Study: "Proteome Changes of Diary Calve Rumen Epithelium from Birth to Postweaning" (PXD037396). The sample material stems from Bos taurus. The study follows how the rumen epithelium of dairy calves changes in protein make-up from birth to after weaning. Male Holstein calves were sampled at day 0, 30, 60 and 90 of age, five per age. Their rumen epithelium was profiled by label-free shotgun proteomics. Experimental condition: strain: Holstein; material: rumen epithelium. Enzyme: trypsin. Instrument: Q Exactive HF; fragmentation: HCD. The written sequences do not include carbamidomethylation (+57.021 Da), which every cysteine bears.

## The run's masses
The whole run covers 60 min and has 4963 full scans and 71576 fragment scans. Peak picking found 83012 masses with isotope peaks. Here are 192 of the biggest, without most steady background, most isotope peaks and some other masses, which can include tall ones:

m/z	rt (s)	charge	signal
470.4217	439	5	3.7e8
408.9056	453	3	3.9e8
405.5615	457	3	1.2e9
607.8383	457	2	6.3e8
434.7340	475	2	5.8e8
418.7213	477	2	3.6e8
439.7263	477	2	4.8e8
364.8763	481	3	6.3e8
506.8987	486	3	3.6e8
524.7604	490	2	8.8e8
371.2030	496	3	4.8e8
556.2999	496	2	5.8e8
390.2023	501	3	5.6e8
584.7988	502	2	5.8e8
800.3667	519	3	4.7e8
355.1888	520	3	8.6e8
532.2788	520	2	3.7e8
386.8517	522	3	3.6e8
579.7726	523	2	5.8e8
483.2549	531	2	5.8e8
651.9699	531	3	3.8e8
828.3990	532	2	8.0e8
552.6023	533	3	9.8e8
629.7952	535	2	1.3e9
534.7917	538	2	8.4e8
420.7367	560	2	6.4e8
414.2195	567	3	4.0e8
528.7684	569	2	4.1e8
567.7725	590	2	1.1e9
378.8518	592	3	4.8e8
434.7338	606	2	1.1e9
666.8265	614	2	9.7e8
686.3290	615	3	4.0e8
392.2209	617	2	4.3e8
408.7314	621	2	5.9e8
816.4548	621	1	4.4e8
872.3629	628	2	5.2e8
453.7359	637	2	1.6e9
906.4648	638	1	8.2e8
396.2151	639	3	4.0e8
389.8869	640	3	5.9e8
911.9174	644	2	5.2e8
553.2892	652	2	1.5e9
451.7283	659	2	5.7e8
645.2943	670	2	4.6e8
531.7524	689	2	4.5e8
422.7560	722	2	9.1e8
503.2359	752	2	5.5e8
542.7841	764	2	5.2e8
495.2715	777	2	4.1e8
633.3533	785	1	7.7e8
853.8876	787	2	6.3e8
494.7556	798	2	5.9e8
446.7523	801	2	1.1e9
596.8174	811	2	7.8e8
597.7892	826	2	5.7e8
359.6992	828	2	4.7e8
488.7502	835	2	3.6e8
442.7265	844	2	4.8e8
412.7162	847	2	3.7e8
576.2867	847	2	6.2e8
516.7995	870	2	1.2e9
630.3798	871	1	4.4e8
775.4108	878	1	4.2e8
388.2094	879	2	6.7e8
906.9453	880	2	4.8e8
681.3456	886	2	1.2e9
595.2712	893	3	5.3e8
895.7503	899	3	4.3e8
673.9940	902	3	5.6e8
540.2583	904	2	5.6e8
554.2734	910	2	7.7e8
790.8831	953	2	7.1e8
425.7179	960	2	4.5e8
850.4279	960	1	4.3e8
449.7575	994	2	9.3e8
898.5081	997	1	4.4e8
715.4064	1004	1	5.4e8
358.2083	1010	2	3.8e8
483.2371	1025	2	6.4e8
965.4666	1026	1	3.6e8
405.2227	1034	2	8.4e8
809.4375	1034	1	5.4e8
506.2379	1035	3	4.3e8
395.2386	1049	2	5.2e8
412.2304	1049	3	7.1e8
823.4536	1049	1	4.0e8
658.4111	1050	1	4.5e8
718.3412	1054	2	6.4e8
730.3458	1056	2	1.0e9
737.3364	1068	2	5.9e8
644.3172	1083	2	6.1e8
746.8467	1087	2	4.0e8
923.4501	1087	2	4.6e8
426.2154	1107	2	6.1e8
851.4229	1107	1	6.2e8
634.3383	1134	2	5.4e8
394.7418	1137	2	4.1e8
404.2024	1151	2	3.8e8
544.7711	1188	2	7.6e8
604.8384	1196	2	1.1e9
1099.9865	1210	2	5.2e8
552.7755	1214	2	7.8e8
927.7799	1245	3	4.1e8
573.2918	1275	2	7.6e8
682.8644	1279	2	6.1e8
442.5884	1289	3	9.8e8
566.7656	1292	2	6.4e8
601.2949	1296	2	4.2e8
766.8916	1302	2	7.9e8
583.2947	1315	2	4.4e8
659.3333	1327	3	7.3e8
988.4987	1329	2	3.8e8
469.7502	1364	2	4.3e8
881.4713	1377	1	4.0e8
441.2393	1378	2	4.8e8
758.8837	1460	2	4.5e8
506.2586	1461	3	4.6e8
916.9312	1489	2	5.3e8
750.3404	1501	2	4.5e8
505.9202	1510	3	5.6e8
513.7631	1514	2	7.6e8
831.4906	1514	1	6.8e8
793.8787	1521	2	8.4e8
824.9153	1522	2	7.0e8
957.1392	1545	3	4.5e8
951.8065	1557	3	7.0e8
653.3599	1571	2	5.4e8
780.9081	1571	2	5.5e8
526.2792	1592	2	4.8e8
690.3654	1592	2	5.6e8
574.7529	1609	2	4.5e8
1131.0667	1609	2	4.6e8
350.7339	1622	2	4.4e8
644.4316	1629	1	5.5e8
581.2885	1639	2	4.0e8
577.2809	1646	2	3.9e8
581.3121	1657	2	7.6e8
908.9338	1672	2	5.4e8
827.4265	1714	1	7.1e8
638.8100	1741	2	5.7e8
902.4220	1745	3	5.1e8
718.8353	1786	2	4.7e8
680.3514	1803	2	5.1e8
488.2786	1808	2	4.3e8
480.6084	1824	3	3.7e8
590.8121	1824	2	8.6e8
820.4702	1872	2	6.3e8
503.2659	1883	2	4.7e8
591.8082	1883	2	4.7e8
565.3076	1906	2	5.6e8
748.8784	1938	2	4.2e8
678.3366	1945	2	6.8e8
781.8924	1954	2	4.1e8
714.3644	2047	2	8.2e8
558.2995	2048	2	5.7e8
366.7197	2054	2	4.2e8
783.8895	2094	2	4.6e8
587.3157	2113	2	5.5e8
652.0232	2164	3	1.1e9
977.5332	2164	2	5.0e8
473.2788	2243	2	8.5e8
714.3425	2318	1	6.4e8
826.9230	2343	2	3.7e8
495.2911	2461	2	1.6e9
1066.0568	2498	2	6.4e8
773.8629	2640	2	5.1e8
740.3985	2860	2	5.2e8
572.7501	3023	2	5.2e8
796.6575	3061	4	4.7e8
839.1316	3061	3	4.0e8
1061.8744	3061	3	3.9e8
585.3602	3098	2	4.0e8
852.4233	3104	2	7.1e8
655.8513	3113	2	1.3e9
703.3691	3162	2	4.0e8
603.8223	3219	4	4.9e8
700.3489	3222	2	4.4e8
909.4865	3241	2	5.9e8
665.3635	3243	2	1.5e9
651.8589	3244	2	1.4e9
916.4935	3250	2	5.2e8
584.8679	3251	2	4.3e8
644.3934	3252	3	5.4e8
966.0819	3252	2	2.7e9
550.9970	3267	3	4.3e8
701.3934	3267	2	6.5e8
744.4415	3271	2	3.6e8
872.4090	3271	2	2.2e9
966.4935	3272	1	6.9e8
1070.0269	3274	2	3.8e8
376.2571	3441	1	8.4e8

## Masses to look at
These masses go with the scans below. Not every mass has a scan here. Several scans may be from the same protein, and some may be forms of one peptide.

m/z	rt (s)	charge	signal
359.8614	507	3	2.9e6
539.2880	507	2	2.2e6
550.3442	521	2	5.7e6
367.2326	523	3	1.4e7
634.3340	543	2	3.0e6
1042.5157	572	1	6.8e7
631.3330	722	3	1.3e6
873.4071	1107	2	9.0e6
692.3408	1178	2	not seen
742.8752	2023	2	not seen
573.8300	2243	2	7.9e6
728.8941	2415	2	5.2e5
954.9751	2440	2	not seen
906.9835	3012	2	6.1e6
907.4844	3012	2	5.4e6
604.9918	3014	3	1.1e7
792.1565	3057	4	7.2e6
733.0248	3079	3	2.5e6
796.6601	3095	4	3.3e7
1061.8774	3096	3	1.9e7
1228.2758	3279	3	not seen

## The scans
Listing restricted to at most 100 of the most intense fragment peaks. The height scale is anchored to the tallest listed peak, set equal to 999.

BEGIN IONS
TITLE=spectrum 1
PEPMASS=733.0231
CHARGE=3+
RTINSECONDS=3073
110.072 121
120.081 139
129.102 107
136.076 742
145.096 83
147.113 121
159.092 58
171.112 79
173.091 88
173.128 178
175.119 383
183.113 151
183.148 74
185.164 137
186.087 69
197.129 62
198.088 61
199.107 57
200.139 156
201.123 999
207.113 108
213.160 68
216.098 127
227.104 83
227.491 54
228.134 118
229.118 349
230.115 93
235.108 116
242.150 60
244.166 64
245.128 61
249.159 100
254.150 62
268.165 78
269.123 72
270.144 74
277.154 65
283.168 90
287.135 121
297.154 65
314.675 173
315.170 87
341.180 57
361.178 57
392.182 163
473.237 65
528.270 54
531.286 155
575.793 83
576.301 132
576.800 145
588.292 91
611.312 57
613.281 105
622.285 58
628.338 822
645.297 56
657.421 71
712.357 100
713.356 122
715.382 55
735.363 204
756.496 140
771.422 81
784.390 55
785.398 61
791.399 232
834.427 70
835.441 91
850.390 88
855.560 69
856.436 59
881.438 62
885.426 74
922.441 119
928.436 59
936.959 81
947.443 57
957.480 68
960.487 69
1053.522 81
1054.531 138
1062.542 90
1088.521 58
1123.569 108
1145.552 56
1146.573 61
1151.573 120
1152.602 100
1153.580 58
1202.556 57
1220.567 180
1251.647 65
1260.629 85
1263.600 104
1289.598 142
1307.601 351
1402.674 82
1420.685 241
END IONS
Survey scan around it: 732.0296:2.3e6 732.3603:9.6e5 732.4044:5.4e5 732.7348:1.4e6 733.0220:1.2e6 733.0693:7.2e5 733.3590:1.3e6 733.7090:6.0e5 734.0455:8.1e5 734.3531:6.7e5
Explained peaks:
y1: 175.119
y3: 361.178
y5: 531.286
y6: 628.338
y6(2+): 314.675
y7: 791.399
y8: 922.441
y12: 1220.567
y13: 1307.601
y14: 1420.685
b2: 229.118
b3: 392.182
y6-NH3: 611.312
y10-H2O: 1088.521
y12-H2O: 1202.556
y13-H2O: 1289.598
y13-H2O(2+): 645.297
y14-H2O: 1402.674
a2: 201.123
GI internal: 171.112
VL-CO internal: 185.164
AN internal: 186.087
NT-H2O internal: 198.088
YA-CO internal: 207.113
VL internal: 213.160
NT internal: 216.098
YA internal: 235.108
GIA internal: 242.150
LY-CO internal: 249.159
PGI internal: 268.165
ANT-H2O internal: 269.123
LY internal: 277.154
ANT internal: 287.135
Y immonium: 136.076
Possible identities:
1. DLYANTVLSGGTT[-18.0106]MYPGIADR: possible, 45%
2. DLYANTVLSGGT[-18.0106]TMYPGIADR: possible, 45%
Protein: Actin, cytoplasmic 2 (ACTG1, P63258) (or a close relative)

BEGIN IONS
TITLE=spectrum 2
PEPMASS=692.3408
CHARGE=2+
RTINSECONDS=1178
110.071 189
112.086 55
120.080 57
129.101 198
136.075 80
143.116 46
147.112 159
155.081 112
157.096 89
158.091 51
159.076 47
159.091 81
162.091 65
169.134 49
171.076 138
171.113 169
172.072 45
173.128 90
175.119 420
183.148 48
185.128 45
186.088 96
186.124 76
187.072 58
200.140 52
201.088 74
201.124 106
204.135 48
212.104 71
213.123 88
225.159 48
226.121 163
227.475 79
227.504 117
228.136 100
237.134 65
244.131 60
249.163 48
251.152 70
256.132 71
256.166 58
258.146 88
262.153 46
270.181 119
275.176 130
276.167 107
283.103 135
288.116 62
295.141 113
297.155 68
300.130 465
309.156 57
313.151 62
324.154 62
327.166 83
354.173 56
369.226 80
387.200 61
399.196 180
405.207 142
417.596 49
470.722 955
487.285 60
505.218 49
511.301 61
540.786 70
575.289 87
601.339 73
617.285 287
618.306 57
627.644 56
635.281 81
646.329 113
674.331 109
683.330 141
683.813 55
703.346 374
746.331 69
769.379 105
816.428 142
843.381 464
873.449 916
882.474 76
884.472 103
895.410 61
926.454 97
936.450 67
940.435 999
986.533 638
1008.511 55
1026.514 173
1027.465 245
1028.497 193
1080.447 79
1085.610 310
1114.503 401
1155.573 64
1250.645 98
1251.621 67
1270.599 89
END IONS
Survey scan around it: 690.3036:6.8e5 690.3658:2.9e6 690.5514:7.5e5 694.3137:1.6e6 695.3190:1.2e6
Explained peaks:
y1: 175.119
y2: 276.167
y3: 405.207
y5: 617.285
y6: 746.331
y7: 843.381
y8: 940.435
y8(2+): 470.722
y9: 1027.465
y10: 1114.503
y12: 1270.599
b2: 171.113
b3: 270.181
y1-NH3: 158.091
y3-H2O: 387.200
a2: 143.116
precursor-H2O(2+): 683.330
GVS-H2O internal: 226.121
GVS internal: 244.131
PPE internal: 324.154
R-NH3 immonium: 112.086
Possible identities:
1. IGVSSPPEPDETR: confident, 99%
Protein: Transforming acidic coiled-coil containing protein 2 (TACC2, A0A3Q1N9Q2)

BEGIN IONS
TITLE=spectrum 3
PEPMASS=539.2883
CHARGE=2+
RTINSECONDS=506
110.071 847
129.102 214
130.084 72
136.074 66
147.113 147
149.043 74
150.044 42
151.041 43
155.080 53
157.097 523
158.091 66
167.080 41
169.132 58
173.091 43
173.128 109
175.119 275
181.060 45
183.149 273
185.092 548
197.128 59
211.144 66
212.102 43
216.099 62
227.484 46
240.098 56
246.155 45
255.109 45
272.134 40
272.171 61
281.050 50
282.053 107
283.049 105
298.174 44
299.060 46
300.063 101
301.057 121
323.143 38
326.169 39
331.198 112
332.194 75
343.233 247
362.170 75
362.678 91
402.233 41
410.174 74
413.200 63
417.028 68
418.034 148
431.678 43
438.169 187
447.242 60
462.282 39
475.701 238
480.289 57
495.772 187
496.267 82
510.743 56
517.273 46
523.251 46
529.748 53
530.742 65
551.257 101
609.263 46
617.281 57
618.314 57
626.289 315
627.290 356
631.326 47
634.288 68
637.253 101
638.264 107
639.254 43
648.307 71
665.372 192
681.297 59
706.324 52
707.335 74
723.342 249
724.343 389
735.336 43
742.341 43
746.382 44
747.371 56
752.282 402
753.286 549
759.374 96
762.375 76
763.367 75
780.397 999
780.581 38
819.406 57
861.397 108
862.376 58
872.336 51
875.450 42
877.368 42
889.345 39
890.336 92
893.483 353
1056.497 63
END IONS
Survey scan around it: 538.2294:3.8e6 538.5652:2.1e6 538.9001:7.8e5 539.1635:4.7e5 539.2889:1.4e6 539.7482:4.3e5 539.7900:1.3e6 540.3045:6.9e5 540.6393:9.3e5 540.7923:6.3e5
Explained peaks:
y1: 147.113
y3: 343.233
y4: 480.289
y6: 665.372
y7: 780.397
y8: 893.483
y8(2+): 447.242
y9(2+): 495.772
b2: 185.092
b3: 298.174
b4: 413.200
b7: 735.336
y1-H2O: 129.102
y1-NH3: 130.084
y4-H2O: 462.282
y7-NH3: 763.367
b2-H2O: 167.080
a2: 157.097
GQH internal: 323.143
PIN[+0.9840] internal: 326.169
N[+0.9840]GQH internal: 438.169
PIN[+0.9840]GQH internal: 648.307
H immonium: 110.071
Possible identities:
1. SPIN[+0.9840]GQHPVK: confident, 99%
Protein: Peptidase inhibitor 3, skin-derived (SKALP) (PI3, F6QLE3)

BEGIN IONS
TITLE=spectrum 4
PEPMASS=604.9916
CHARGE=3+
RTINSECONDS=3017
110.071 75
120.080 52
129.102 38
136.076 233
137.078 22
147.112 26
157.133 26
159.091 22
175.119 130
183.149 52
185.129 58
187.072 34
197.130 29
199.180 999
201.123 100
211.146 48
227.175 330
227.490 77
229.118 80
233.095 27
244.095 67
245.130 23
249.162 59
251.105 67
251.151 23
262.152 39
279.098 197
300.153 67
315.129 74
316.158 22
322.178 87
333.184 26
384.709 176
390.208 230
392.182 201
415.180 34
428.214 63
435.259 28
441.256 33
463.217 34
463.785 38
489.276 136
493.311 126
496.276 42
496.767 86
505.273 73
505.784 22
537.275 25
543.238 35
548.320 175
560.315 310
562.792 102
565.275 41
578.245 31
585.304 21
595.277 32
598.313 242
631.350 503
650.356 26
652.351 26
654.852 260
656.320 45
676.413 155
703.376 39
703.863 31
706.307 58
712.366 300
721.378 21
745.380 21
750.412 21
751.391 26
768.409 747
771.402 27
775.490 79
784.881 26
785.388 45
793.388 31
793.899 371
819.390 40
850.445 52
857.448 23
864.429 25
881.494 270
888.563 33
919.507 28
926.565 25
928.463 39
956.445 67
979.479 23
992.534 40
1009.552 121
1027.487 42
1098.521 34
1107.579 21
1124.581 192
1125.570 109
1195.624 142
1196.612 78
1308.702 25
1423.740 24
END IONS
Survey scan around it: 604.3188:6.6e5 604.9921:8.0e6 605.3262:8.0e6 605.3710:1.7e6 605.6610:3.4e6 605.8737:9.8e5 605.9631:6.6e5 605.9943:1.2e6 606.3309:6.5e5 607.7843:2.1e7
Explained peaks:
y1: 175.119
y2: 262.152
y3: 333.184
y4: 390.208
y5: 489.276
y6: 560.315
y7: 631.350
y8: 768.409
y8(2+): 384.709
y9: 881.494
y9(2+): 441.256
y10: 1009.552
y11: 1124.581
y11(2+): 562.792
y12: 1195.624
y12(2+): 598.313
y13: 1308.702
y13(2+): 654.852
y14(2+): 712.366
y15(2+): 793.899
y16(2+): 850.445
b2: 227.175
b4: 505.273
b13: 1423.740
y3-NH3: 316.158
y8-H2O: 750.412
y8-NH3: 751.391
y10-NH3: 992.534
y10-H2O(2+): 496.276
y10-NH3(2+): 496.767
y15-H2O(2+): 784.881
y15-NH3(2+): 785.388
b13-H2O(2+): 703.376
b13-NH3(2+): 703.863
a2: 199.180
LA-CO internal: 157.133
LA internal: 185.129
AD internal: 187.072
DL-CO internal: 201.123
DL internal: 229.118
DQ internal: 244.095
LH internal: 251.151
YD internal: 279.098
DLA internal: 300.153
ADQ internal: 315.129
LYD internal: 392.182
DLAD internal: 415.180
LADQ internal: 428.214
YDLA internal: 463.217
H immonium: 110.071
Y immonium: 136.076
Y immonium isotope: 137.078
Possible identities:
1. LLYDLADQLHAAVGASR: confident, 99%
Protein: Electron transfer flavoprotein subunit alpha, mitochondrial (ETFA, Q2KJE4)

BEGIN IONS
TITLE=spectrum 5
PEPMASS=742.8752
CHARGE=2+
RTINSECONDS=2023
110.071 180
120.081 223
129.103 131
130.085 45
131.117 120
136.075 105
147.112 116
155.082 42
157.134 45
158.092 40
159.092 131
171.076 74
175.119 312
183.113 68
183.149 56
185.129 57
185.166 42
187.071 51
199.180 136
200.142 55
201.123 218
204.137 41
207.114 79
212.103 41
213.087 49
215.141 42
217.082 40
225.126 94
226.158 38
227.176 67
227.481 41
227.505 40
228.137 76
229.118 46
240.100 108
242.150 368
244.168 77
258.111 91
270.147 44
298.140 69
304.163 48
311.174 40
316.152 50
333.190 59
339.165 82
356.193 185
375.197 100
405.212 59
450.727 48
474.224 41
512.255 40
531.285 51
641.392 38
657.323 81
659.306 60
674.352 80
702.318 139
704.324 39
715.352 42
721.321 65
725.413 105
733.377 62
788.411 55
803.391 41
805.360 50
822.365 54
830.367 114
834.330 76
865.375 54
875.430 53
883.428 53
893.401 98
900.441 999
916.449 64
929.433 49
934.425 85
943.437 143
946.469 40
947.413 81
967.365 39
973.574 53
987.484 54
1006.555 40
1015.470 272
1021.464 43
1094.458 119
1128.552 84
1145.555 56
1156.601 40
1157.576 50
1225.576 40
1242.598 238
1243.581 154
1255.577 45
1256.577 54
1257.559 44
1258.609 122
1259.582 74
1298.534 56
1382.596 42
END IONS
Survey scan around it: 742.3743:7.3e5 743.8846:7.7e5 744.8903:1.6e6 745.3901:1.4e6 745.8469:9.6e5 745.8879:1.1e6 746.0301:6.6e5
Explained peaks:
y1: 175.119
y2: 304.163
y3: 375.197
y6: 674.352
y7: 803.391
y8: 900.441
y8(2+): 450.727
y9: 1015.470
y10: 1128.552
y11: 1242.598
b2: 242.150
b3: 356.193
y1-NH3: 158.092
y6-NH3: 657.323
y8-NH3: 883.428
y11-NH3: 1225.576
b2-NH3: 225.126
b3-NH3: 339.165
precursor-H2O(2+): 733.377
PEA internal: 298.140
Possible identities:
1. LQNLDPEALDAER selected as M+1: confident, 99%
Protein: Transforming acidic coiled-coil containing protein 2 (TACC2, A0A3Q1N9Q2)

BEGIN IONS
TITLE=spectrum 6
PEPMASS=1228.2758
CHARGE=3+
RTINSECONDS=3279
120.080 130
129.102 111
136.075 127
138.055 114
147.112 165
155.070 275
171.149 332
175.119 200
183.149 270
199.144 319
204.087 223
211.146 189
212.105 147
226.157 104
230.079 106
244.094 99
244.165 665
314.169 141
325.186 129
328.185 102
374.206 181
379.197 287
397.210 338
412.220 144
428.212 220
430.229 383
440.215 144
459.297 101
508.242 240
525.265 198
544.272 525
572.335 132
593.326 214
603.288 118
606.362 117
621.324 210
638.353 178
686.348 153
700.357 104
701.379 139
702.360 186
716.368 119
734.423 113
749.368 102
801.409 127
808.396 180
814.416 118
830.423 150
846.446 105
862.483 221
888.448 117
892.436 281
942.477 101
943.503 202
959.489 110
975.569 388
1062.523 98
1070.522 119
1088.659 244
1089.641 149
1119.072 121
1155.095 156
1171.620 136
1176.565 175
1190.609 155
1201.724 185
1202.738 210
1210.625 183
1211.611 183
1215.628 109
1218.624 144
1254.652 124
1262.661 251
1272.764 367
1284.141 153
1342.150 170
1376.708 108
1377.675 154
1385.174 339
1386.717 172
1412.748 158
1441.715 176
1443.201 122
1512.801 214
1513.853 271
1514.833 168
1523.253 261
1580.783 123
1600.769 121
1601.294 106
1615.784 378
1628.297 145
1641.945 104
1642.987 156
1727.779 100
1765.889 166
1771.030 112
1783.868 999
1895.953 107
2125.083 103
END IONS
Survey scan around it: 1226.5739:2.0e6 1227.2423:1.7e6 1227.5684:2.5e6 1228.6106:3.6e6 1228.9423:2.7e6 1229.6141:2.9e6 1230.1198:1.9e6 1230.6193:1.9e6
Explained peaks:
y1: 147.112
y2: 244.165
y5: 572.335
y6: 701.379
y7: 830.423
y8: 943.503
y10: 1171.620
y12: 1412.748
y15: 1765.889
y19(2+): 1062.523
y20(2+): 1119.072
y23(2+): 1218.624
y24(2+): 1284.141
y26(2+): 1385.174
y27(2+): 1441.715
y28(2+): 1523.253
y30(2+): 1628.297
b2: 199.144
b3: 314.169
b4: 428.212
b5: 525.265
b6: 638.353
b7: 801.409
y1-H2O: 129.102
y33-NH3(2+): 1783.868
b5-NH3: 508.242
b6-NH3: 621.324
a2: 171.149
NPI internal: 325.186
PIY internal: 374.206
DNPI internal: 440.215
Y immonium: 136.075
Possible identities:
1. VVDNPIYLSDMGAALTGAESHELQEVLEETNIPK: confident, 99%
Protein: Lon protease homolog, mitochondrial (LONP1, Q59HJ6)

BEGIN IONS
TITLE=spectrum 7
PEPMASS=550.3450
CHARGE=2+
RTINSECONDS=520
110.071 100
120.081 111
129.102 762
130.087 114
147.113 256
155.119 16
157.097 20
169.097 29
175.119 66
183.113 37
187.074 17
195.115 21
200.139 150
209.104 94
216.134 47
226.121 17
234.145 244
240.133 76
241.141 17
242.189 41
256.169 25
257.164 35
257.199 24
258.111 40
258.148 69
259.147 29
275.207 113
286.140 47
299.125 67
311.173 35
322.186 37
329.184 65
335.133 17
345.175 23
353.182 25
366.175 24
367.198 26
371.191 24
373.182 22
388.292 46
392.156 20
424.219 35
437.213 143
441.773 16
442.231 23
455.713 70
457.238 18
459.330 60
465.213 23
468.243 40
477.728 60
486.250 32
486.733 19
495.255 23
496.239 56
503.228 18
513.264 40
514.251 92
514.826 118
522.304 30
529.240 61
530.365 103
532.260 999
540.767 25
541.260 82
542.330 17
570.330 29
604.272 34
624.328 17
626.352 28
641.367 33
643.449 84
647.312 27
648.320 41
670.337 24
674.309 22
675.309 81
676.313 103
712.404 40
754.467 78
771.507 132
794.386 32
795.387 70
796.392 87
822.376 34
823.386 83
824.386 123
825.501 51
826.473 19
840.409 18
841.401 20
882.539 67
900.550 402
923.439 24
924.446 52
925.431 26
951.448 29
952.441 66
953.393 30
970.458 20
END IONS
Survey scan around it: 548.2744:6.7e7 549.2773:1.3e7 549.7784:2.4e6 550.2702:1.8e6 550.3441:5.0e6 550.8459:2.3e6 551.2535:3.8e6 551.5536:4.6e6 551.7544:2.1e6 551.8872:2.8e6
Explained peaks:
y1: 147.113
y2: 275.207
y3: 388.292
y4: 459.330
y5: 530.365
y6: 643.449
y7: 771.507
y8: 900.550
y9(2+): 514.826
b2: 200.139
b3: 329.184
b4: 457.238
b5: 570.330
b6: 641.367
b7: 712.404
y1-H2O: 129.102
y1-NH3: 130.087
y2-H2O: 257.199
y8-H2O: 882.539
y8-H2O(2+): 441.773
b2-NH3: 183.113
b3-H2O: 311.173
b6-NH3: 624.328
a5: 542.330
EQL-H2O internal: 353.182
EQL internal: 371.191
EQLA internal: 442.231
Possible identities:
1. AKEQLAALKK: confident, 99%
Protein: ATPase inhibitor, mitochondrial (ATP5IF1, P01096)

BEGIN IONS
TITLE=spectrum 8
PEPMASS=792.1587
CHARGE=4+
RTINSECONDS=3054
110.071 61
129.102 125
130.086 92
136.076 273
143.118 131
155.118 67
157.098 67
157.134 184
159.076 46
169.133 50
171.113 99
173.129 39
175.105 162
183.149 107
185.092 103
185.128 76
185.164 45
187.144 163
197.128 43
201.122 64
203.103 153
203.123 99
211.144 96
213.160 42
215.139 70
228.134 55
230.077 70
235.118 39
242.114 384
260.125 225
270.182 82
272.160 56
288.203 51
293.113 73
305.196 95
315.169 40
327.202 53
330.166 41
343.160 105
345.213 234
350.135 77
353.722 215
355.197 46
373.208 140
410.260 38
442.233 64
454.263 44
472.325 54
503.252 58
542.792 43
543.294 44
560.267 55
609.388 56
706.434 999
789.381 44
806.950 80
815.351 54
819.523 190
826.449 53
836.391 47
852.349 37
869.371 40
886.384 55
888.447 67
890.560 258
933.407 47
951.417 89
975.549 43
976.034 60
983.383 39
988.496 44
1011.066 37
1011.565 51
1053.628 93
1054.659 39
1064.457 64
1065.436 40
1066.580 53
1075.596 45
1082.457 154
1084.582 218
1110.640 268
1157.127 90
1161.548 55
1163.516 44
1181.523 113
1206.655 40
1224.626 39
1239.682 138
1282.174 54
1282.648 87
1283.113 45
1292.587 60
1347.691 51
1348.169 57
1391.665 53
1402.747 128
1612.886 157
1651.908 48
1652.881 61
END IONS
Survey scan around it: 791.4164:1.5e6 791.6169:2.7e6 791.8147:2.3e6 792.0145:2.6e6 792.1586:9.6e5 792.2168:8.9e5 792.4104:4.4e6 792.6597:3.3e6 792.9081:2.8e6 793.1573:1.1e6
Explained peaks:
y2: 288.203
y4: 472.325
y5: 609.388
y5(2+): 305.196
y6: 706.434
y6(2+): 353.722
y7: 819.523
y7(2+): 410.260
y8: 890.560
y9: 1053.628
y10: 1110.640
y11: 1239.682
y12: 1402.747
y14: 1612.886
y14(2+): 806.950
y17(2+): 975.549
y19(2+): 1066.580
y23(2+): 1224.626
y24(2+): 1282.174
y25(2+): 1347.691
y28(3+): 988.496
b2: 203.103
b3: 260.125
b4: 373.208
y6-NH3(2+): 345.213
b2-H2O: 185.092
b3-H2O: 242.114
b4-H2O: 355.197
b5-H2O: 454.263
a2: 175.105
GV-CO internal: 129.102
GI-CO internal: 143.118
GV internal: 157.098
AL-CO internal: 157.134
TG internal: 159.076
VP-CO internal: 169.133
GI internal: 171.113
TV-CO internal: 173.129
PI-CO internal: 183.149
AL internal: 185.128
IV-CO internal: 185.164
VP internal: 197.128
TV internal: 201.122
PI internal: 211.144
IV internal: 213.160
GDG internal: 230.077
PH internal: 235.118
GIV internal: 270.182
TGI internal: 272.160
YE internal: 293.113
YEG internal: 350.135
PIYE internal: 503.252
H immonium: 110.071
Y immonium: 136.076
Possible identities:
1. TTGIVMDSGDGVT[-18.0106]HTVPIYEGYALPHAILR: unlikely, 25%
2. TTGIVMDS[-18.0106]GDGVTHTVPIYEGYALPHAILR: unlikely, 20%
3. TTGIVMDSGD[-18.0106]GVTHTVPIYEGYALPHAILR: unlikely, 20%
4. TTGIVMD[-18.0106]SGDGVTHTVPIYEGYALPHAILR: unlikely, 10%
Protein: Actin, cytoplasmic 2 (ACTG1, P63258) (or a close relative), if the peptide is right

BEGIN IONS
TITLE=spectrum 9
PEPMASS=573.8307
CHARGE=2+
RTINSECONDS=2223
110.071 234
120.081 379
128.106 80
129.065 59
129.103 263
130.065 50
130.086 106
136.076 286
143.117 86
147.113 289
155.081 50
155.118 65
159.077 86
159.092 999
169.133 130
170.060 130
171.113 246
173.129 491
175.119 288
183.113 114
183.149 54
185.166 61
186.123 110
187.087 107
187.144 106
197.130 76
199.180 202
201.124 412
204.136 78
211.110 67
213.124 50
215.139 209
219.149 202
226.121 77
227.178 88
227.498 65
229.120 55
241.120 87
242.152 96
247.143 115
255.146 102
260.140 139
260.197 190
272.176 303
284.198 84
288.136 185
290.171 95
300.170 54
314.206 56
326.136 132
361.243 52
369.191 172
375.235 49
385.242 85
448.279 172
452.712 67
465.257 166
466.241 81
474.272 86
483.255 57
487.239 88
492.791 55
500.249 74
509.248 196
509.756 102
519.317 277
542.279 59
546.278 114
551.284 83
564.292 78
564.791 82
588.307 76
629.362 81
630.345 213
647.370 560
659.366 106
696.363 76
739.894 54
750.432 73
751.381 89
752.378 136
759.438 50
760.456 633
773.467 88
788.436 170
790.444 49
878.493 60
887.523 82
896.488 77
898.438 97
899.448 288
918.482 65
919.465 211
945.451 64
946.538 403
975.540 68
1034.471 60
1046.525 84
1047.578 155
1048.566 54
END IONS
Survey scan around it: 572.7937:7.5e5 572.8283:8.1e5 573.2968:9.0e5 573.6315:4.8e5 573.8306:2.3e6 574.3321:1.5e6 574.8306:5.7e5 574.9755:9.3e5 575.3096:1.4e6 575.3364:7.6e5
Explained peaks:
y1: 147.113
y2: 260.197
y3: 361.243
y4: 448.279
y5: 519.317
y6: 647.370
y7: 760.456
y8: 946.538
y9: 1047.578
b2: 201.124
y1-H2O: 129.103
y1-NH3: 130.086
y6-H2O: 629.362
y6-NH3: 630.345
y8-NH3(2+): 465.257
b2-H2O: 183.113
b3-H2O: 369.191
a2: 173.129
W immonium: 159.092
Possible identities:
1. VTWIQASTLK: confident, 99%
Protein: Xanthine dehydrogenase/oxidase (XDH, P80457)

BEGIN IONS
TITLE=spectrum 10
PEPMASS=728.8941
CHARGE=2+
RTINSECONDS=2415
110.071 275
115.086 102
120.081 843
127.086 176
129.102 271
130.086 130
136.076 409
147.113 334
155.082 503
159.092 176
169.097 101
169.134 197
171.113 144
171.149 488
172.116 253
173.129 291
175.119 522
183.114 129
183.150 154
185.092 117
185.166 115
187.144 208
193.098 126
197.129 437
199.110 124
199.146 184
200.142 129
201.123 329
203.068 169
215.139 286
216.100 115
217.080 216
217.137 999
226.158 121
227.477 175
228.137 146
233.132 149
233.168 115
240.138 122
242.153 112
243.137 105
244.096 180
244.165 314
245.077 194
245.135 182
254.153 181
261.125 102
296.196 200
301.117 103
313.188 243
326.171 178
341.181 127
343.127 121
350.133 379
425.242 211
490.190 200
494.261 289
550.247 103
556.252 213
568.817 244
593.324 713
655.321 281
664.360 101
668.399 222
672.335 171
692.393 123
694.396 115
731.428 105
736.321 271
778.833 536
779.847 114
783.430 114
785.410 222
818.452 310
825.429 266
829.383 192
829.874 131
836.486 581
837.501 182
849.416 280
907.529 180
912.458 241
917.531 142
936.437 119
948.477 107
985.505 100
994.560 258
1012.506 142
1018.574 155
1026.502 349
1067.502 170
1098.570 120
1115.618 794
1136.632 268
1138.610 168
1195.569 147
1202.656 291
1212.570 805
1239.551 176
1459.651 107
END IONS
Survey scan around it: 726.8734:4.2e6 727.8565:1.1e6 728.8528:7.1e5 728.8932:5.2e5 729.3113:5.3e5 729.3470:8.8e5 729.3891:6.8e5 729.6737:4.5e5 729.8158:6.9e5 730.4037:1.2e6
Explained peaks:
y1: 147.113
y2: 244.165
y6: 668.399
y8: 836.486
y9: 907.529
y10: 994.560
b2: 203.068
b3: 350.133
b5: 550.247
y1-H2O: 129.102
y1-NH3: 130.086
F immonium: 120.081
Possible identities:
1. SDFLSAPAPEVVPK: probable, 90%
Protein: Transforming acidic coiled-coil containing protein 2 (TACC2, A0A3Q1N9Q2)

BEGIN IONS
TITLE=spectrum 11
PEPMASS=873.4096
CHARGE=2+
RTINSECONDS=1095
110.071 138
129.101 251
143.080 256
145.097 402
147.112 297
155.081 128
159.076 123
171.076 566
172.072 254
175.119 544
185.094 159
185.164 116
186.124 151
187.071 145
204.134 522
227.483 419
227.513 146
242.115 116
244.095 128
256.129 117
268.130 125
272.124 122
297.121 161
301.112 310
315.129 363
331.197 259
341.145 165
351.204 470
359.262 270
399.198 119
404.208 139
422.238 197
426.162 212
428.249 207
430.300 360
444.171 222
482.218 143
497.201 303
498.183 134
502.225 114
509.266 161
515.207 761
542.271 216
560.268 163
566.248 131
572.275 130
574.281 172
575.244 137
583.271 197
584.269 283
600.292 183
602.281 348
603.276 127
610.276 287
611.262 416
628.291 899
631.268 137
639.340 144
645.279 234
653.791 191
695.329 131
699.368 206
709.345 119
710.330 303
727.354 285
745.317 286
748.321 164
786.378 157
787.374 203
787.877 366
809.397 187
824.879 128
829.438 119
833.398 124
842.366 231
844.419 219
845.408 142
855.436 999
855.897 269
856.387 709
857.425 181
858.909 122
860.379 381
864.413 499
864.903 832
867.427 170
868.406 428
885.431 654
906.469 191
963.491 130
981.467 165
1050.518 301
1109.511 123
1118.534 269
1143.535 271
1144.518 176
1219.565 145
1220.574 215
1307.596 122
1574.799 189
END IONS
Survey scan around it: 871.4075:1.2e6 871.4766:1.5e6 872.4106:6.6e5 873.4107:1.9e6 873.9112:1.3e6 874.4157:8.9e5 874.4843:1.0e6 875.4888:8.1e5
Explained peaks:
y1: 147.112
y2: 204.134
y3: 351.204
y4: 422.238
y5: 509.266
y9: 868.406
y10: 981.467
y11: 1118.534
y12: 1219.565
y15(2+): 809.397
b5: 628.291
b9: 1109.511
y1-H2O: 129.101
y2-H2O: 186.124
b5-H2O: 610.276
b5-NH3: 611.262
b6-NH3: 748.321
b10-NH3(2+): 575.244
b12-H2O(2+): 653.791
a5: 600.292
precursor-H2O(2+): 864.413
precursor-NH3(2+): 864.903
HICA internal: 482.218
H immonium: 110.071
y12 isotope: 1220.574
Possible identities:
1. QFNHTHICAGASAFGK: confident, 99%
Protein: Electron transfer flavoprotein subunit alpha, mitochondrial (ETFA, Q2KJE4)

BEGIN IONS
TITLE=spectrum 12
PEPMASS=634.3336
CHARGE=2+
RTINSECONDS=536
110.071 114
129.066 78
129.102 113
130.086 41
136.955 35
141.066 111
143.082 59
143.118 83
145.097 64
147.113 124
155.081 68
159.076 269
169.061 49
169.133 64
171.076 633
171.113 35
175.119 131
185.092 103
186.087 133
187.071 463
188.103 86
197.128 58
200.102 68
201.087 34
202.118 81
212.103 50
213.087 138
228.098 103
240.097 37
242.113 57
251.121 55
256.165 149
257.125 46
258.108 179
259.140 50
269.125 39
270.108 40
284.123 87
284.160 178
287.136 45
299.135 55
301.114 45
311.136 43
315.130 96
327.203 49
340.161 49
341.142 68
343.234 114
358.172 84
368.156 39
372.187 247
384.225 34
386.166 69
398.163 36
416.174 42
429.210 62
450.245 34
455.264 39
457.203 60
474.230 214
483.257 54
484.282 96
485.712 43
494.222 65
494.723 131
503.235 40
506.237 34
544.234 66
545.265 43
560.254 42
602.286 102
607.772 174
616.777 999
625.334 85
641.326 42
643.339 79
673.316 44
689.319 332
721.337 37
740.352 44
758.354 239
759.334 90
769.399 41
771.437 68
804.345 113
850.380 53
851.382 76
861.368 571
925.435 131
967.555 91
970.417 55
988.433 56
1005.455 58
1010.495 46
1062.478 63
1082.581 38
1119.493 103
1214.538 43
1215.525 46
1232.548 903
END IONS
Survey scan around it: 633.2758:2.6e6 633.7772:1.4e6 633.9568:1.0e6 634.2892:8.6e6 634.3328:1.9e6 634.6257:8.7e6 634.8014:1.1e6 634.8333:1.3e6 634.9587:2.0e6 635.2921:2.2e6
Explained peaks:
y1: 147.113
y3: 343.234
y6: 643.339
y7: 771.437
y9: 967.555
y9(2+): 484.282
y10: 1082.581
b2: 186.087
b3: 301.114
b4: 398.163
b6: 625.334
b9: 925.435
y1-H2O: 129.102
y1-NH3: 130.086
b2-NH3: 169.061
b10-NH3: 1005.455
b10-NH3(2+): 503.235
Possible identities:
1. GQDPVKGQDPVK: probable, 90%
Protein: Peptidase inhibitor 3, skin-derived (SKALP) (PI3, F6QLE3)

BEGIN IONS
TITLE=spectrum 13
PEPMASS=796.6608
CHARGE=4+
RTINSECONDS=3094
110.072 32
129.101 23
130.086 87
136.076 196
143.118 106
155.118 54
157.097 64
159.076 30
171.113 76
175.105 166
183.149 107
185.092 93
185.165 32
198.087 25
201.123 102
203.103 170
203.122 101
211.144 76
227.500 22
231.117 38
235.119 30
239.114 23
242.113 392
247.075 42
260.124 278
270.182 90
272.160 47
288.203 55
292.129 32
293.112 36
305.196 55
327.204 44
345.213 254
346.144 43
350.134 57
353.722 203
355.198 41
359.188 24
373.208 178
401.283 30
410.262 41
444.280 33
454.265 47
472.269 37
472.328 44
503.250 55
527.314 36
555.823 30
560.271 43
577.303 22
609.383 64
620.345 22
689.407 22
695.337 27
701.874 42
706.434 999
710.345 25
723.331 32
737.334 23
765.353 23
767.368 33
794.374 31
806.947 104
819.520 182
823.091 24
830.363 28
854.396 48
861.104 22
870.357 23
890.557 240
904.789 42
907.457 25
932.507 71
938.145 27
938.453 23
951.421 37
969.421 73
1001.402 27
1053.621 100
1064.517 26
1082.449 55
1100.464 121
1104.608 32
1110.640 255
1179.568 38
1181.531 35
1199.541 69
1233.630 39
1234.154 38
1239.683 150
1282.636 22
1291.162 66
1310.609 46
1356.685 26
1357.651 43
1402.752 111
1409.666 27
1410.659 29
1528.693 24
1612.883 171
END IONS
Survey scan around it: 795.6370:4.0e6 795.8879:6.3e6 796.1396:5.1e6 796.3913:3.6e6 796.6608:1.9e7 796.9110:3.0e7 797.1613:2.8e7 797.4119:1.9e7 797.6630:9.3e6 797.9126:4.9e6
Explained peaks:
y2: 288.203
y3: 401.283
y4: 472.328
y5: 609.383
y5(2+): 305.196
y6: 706.434
y6(2+): 353.722
y7: 819.520
y7(2+): 410.262
y8: 890.557
y9: 1053.621
y9(2+): 527.314
y10: 1110.640
y10(2+): 555.823
y11: 1239.683
y11(2+): 620.345
y12: 1402.752
y12(2+): 701.874
y14: 1612.883
y14(2+): 806.947
y23(2+): 1233.630
y24(2+): 1291.162
y24(3+): 861.104
y25(2+): 1356.685
y25(3+): 904.789
b2: 203.103
b3: 260.124
b4: 373.208
y6-NH3: 689.407
y24-NH3(2+): 1282.636
b2-H2O: 185.092
b3-H2O: 242.113
b4-H2O: 355.198
b5-H2O: 454.265
a2: 175.105
a4: 345.213
GV-CO internal: 129.101
GI-CO internal: 143.118
GV internal: 157.097
TG internal: 159.076
GI internal: 171.113
PI-CO internal: 183.149
VT internal: 201.123
VM-CO internal: 203.122
PI internal: 211.144
VM internal: 231.117
PH internal: 235.119
TH internal: 239.114
MD internal: 247.075
GIV internal: 270.182
TGI internal: 272.160
GYA internal: 292.129
YE internal: 293.112
VMD internal: 346.144
YEG internal: 350.134
PIYE internal: 503.250
PIYEG internal: 560.271
PIYEGY internal: 723.331
H immonium: 110.072
Y immonium: 136.076
Possible identities:
1. TTGIVMDSGDGVTHTVPIYEGYALPHAILR: confident, 99%
Protein: Actin, cytoplasmic 2 (ACTG1, P63258) (or a close relative)

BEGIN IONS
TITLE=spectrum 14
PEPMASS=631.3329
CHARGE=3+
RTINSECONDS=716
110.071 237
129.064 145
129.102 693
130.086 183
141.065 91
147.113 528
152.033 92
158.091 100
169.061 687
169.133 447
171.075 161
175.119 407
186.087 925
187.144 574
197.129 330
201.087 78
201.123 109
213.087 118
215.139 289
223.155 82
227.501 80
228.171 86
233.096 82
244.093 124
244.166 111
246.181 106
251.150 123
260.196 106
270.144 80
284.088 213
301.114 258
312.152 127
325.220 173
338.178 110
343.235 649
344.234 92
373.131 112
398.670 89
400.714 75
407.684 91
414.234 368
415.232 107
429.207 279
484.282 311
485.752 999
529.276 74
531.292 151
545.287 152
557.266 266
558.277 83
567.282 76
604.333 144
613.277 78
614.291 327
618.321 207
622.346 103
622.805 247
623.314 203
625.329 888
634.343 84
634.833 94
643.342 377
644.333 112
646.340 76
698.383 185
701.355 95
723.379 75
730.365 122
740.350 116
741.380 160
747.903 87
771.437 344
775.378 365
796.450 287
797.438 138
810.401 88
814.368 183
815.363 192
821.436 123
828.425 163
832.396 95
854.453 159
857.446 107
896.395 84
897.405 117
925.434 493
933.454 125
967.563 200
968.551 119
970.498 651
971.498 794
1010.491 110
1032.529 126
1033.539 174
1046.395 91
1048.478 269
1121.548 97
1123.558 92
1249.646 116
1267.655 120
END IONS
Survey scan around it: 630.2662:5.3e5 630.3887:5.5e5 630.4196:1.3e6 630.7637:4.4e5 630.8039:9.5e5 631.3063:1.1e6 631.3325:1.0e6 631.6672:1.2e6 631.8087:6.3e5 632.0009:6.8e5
Compared with scan 12, the neutral mass is about 624.32 Da heavier. Shared peaks include that scan's b6, b9, y1, y3, y6, y7, y9 and y9(2+).
Explained peaks:
y1: 147.113
y2: 246.181
y3: 343.235
y6: 643.342
y7: 771.437
y9: 967.563
y9(2+): 484.282
y12: 1267.655
y12(2+): 634.343
y13(2+): 698.383
y14(2+): 747.903
y15(2+): 796.450
b2: 186.087
b3: 301.114
b6: 625.329
b8: 810.401
b9: 925.434
b11: 1121.548
b12: 1249.646
b15(2+): 775.378
y1-H2O: 129.102
y1-NH3: 130.086
y2-H2O: 228.171
y3-H2O: 325.220
b2-NH3: 169.061
b3-NH3: 284.088
a2: 158.091
KGQD internal: 429.207
Possible identities:
1. GQDPVKGQDPVKGQDPVK: confident, 99%
Protein: Peptidase inhibitor 3, skin-derived (SKALP) (PI3, F6QLE3)

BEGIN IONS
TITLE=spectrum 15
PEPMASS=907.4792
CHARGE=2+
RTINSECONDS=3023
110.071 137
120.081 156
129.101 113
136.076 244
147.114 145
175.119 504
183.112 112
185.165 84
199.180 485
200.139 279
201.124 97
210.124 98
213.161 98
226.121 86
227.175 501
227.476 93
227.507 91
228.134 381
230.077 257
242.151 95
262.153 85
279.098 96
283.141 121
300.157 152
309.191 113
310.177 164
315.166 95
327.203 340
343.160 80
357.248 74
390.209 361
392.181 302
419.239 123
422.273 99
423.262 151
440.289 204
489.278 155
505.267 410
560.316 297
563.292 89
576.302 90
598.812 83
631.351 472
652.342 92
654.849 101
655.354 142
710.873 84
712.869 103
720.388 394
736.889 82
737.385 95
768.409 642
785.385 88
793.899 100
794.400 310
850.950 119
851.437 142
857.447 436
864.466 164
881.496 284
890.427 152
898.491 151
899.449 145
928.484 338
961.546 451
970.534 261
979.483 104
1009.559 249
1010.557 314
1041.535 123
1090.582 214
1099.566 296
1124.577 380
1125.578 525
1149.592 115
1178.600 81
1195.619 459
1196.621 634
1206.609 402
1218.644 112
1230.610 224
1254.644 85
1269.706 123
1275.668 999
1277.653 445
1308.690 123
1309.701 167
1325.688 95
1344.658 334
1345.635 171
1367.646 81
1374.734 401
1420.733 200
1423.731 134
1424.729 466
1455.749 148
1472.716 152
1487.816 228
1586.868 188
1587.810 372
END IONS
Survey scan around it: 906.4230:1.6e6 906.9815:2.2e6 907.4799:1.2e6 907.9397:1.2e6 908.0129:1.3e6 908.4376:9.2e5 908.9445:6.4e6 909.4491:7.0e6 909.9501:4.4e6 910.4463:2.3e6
Against scan 4, this peptide measures about 0.99 Da heavier. The peaks in common include scan 4's y1, y2, y4, y5, y6, y7, y8 and y9. Moved by the same mass, divided by the ion's charge: scan 4's b13 to 1424.729, y10 to 1010.557, y11 to 1125.578, y11(2+) to 563.292, y12 to 1196.621.
Explained peaks:
y1: 175.119
y2: 262.153
y4: 390.209
y5: 489.278
y6: 560.316
y7: 631.351
y8: 768.409
y9: 881.496
y10: 1010.557
y11: 1125.578
y11(2+): 563.292
y12: 1196.621
y12(2+): 598.812
y13: 1309.701
y13(2+): 655.354
y15: 1587.810
y15(2+): 794.400
y16(2+): 850.950
b2: 227.175
b4: 505.267
b11: 1254.644
b12: 1325.688
b13: 1424.729
b13(2+): 712.869
y9-NH3: 864.466
y12-H2O: 1178.600
y15-H2O(2+): 785.385
a2: 199.180
precursor-H2O(2+): 898.491
AVG internal: 228.134
AAV internal: 242.151
DLA internal: 300.157
VGAS internal: 315.166
LYD internal: 392.181
H immonium: 110.071
Y immonium: 136.076
Possible identities:
1. LLYDLADQ[+0.9840]LHAAVGASR: probable, 90%
Protein: Electron transfer flavoprotein subunit alpha, mitochondrial (ETFA, Q2KJE4)

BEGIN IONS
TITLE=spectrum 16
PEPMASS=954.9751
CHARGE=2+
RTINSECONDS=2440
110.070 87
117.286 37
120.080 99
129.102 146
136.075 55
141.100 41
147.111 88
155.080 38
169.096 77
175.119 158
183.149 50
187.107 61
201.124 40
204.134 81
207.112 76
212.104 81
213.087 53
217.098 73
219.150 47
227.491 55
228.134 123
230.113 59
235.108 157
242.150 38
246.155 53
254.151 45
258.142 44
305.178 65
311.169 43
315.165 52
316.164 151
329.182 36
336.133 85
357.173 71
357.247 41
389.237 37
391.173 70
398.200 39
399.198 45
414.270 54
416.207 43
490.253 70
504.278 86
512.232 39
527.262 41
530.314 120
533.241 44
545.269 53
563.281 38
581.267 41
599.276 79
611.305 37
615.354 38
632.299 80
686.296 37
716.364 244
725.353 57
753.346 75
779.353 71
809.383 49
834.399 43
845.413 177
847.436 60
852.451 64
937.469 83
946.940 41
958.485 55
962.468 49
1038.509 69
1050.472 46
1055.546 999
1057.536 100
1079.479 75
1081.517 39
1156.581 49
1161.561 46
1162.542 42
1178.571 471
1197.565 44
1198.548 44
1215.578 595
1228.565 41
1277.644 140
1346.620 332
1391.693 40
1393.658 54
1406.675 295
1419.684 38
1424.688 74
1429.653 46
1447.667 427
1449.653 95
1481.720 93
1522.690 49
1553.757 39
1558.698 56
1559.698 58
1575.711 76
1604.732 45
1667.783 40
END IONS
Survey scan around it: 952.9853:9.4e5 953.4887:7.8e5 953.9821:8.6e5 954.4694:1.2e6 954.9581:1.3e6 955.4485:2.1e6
Explained peaks:
y1: 147.111
y2: 204.134
y3: 305.178
y5: 490.253
y10: 1081.517
y11: 1178.571
y12: 1277.644
y13: 1424.688
y14: 1481.720
y16: 1667.783
y16(2+): 834.399
b3: 242.150
b4: 357.173
b7: 632.299
b11: 1079.479
b14: 1419.684
b16: 1604.732
y1-H2O: 129.102
y2-NH3: 187.107
y4-NH3: 416.207
y11-NH3: 1161.561
y11-NH3(2+): 581.267
y13-H2O: 1406.675
a4: 329.182
F immonium: 120.080
Possible identities:
1. AAVDAGFVPNDLQVGQTGK with a sodium ion in place of a proton (+21.982 Da); the site is not settled: probable, 90%
Protein: a variant or close relative of Electron transfer flavoprotein subunit alpha, mitochondrial (ETFA, Q2KJE4)

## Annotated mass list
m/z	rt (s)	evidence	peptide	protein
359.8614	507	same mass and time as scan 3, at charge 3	SPIN[+0.9840]GQHPVK	PI3
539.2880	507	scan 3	SPIN[+0.9840]GQHPVK	PI3
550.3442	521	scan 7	AKEQLAALKK	ATP5IF1
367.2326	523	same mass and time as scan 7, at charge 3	AKEQLAALKK	ATP5IF1
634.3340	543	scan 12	GQDPVKGQDPVK	PI3
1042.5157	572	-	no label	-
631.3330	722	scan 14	GQDPVKGQDPVKGQDPVK	PI3
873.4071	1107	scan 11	QFNHTHICAGASAFGK	ETFA
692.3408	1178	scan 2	IGVSSPPEPDETR	TACC2
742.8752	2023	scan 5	LQNLDPEALDAER selected as M+1	TACC2
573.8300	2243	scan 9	VTWIQASTLK	XDH
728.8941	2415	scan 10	SDFLSAPAPEVVPK	TACC2
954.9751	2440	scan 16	AAVDAGFVPNDLQVGQTGK plus a sodium ion in place of a proton (+21.982 Da), site not determined	a variant or close relative of ETFA
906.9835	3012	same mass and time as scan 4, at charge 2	LLYDLADQLHAAVGASR	ETFA
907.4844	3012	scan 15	LLYDLADQ[+0.9840]LHAAVGASR	ETFA
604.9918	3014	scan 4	LLYDLADQLHAAVGASR	ETFA
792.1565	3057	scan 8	TTGIVMDSGDGVT[-18.0106]HTVPIYEGYALPHAILR (only a guess)	ACTG1 (or a close relative), if the peptide is right
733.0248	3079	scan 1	DLYANTVLSGGTT[-18.0106]MYPGIADR (site uncertain)	ACTG1 (or a close relative)
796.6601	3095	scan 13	TTGIVMDSGDGVTHTVPIYEGYALPHAILR	ACTG1 (or a close relative)
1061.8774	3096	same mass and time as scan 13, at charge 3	TTGIVMDSGDGVTHTVPIYEGYALPHAILR	ACTG1 (or a close relative)
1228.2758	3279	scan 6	VVDNPIYLSDMGAALTGAESHELQEVLEETNIPK	LONP1

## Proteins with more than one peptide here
- Scans 1 and 13: 2 peptides of Actin, cytoplasmic 2 (ACTG1, P63258). These scans cover residues 148-177 and 292-312 of its 375 residues. Each could also come from a close relative. Scan 8 may belong here too.
- Scans 2, 5 and 10: 3 peptides of Transforming acidic coiled-coil containing protein 2 (TACC2, A0A3Q1N9Q2). These scans cover residues 696-709, 1772-1784 and 1788-1800 of its 2809 residues.
- Scans 3, 12 and 14: 3 peptides of Peptidase inhibitor 3, skin-derived (SKALP) (PI3, F6QLE3). These scans cover residues 46-55 and 80-97 of its 172 residues.
- Scans 4, 11, 15 and 16: 3 peptides of Electron transfer flavoprotein subunit alpha, mitochondrial (ETFA, Q2KJE4) or of its close relatives.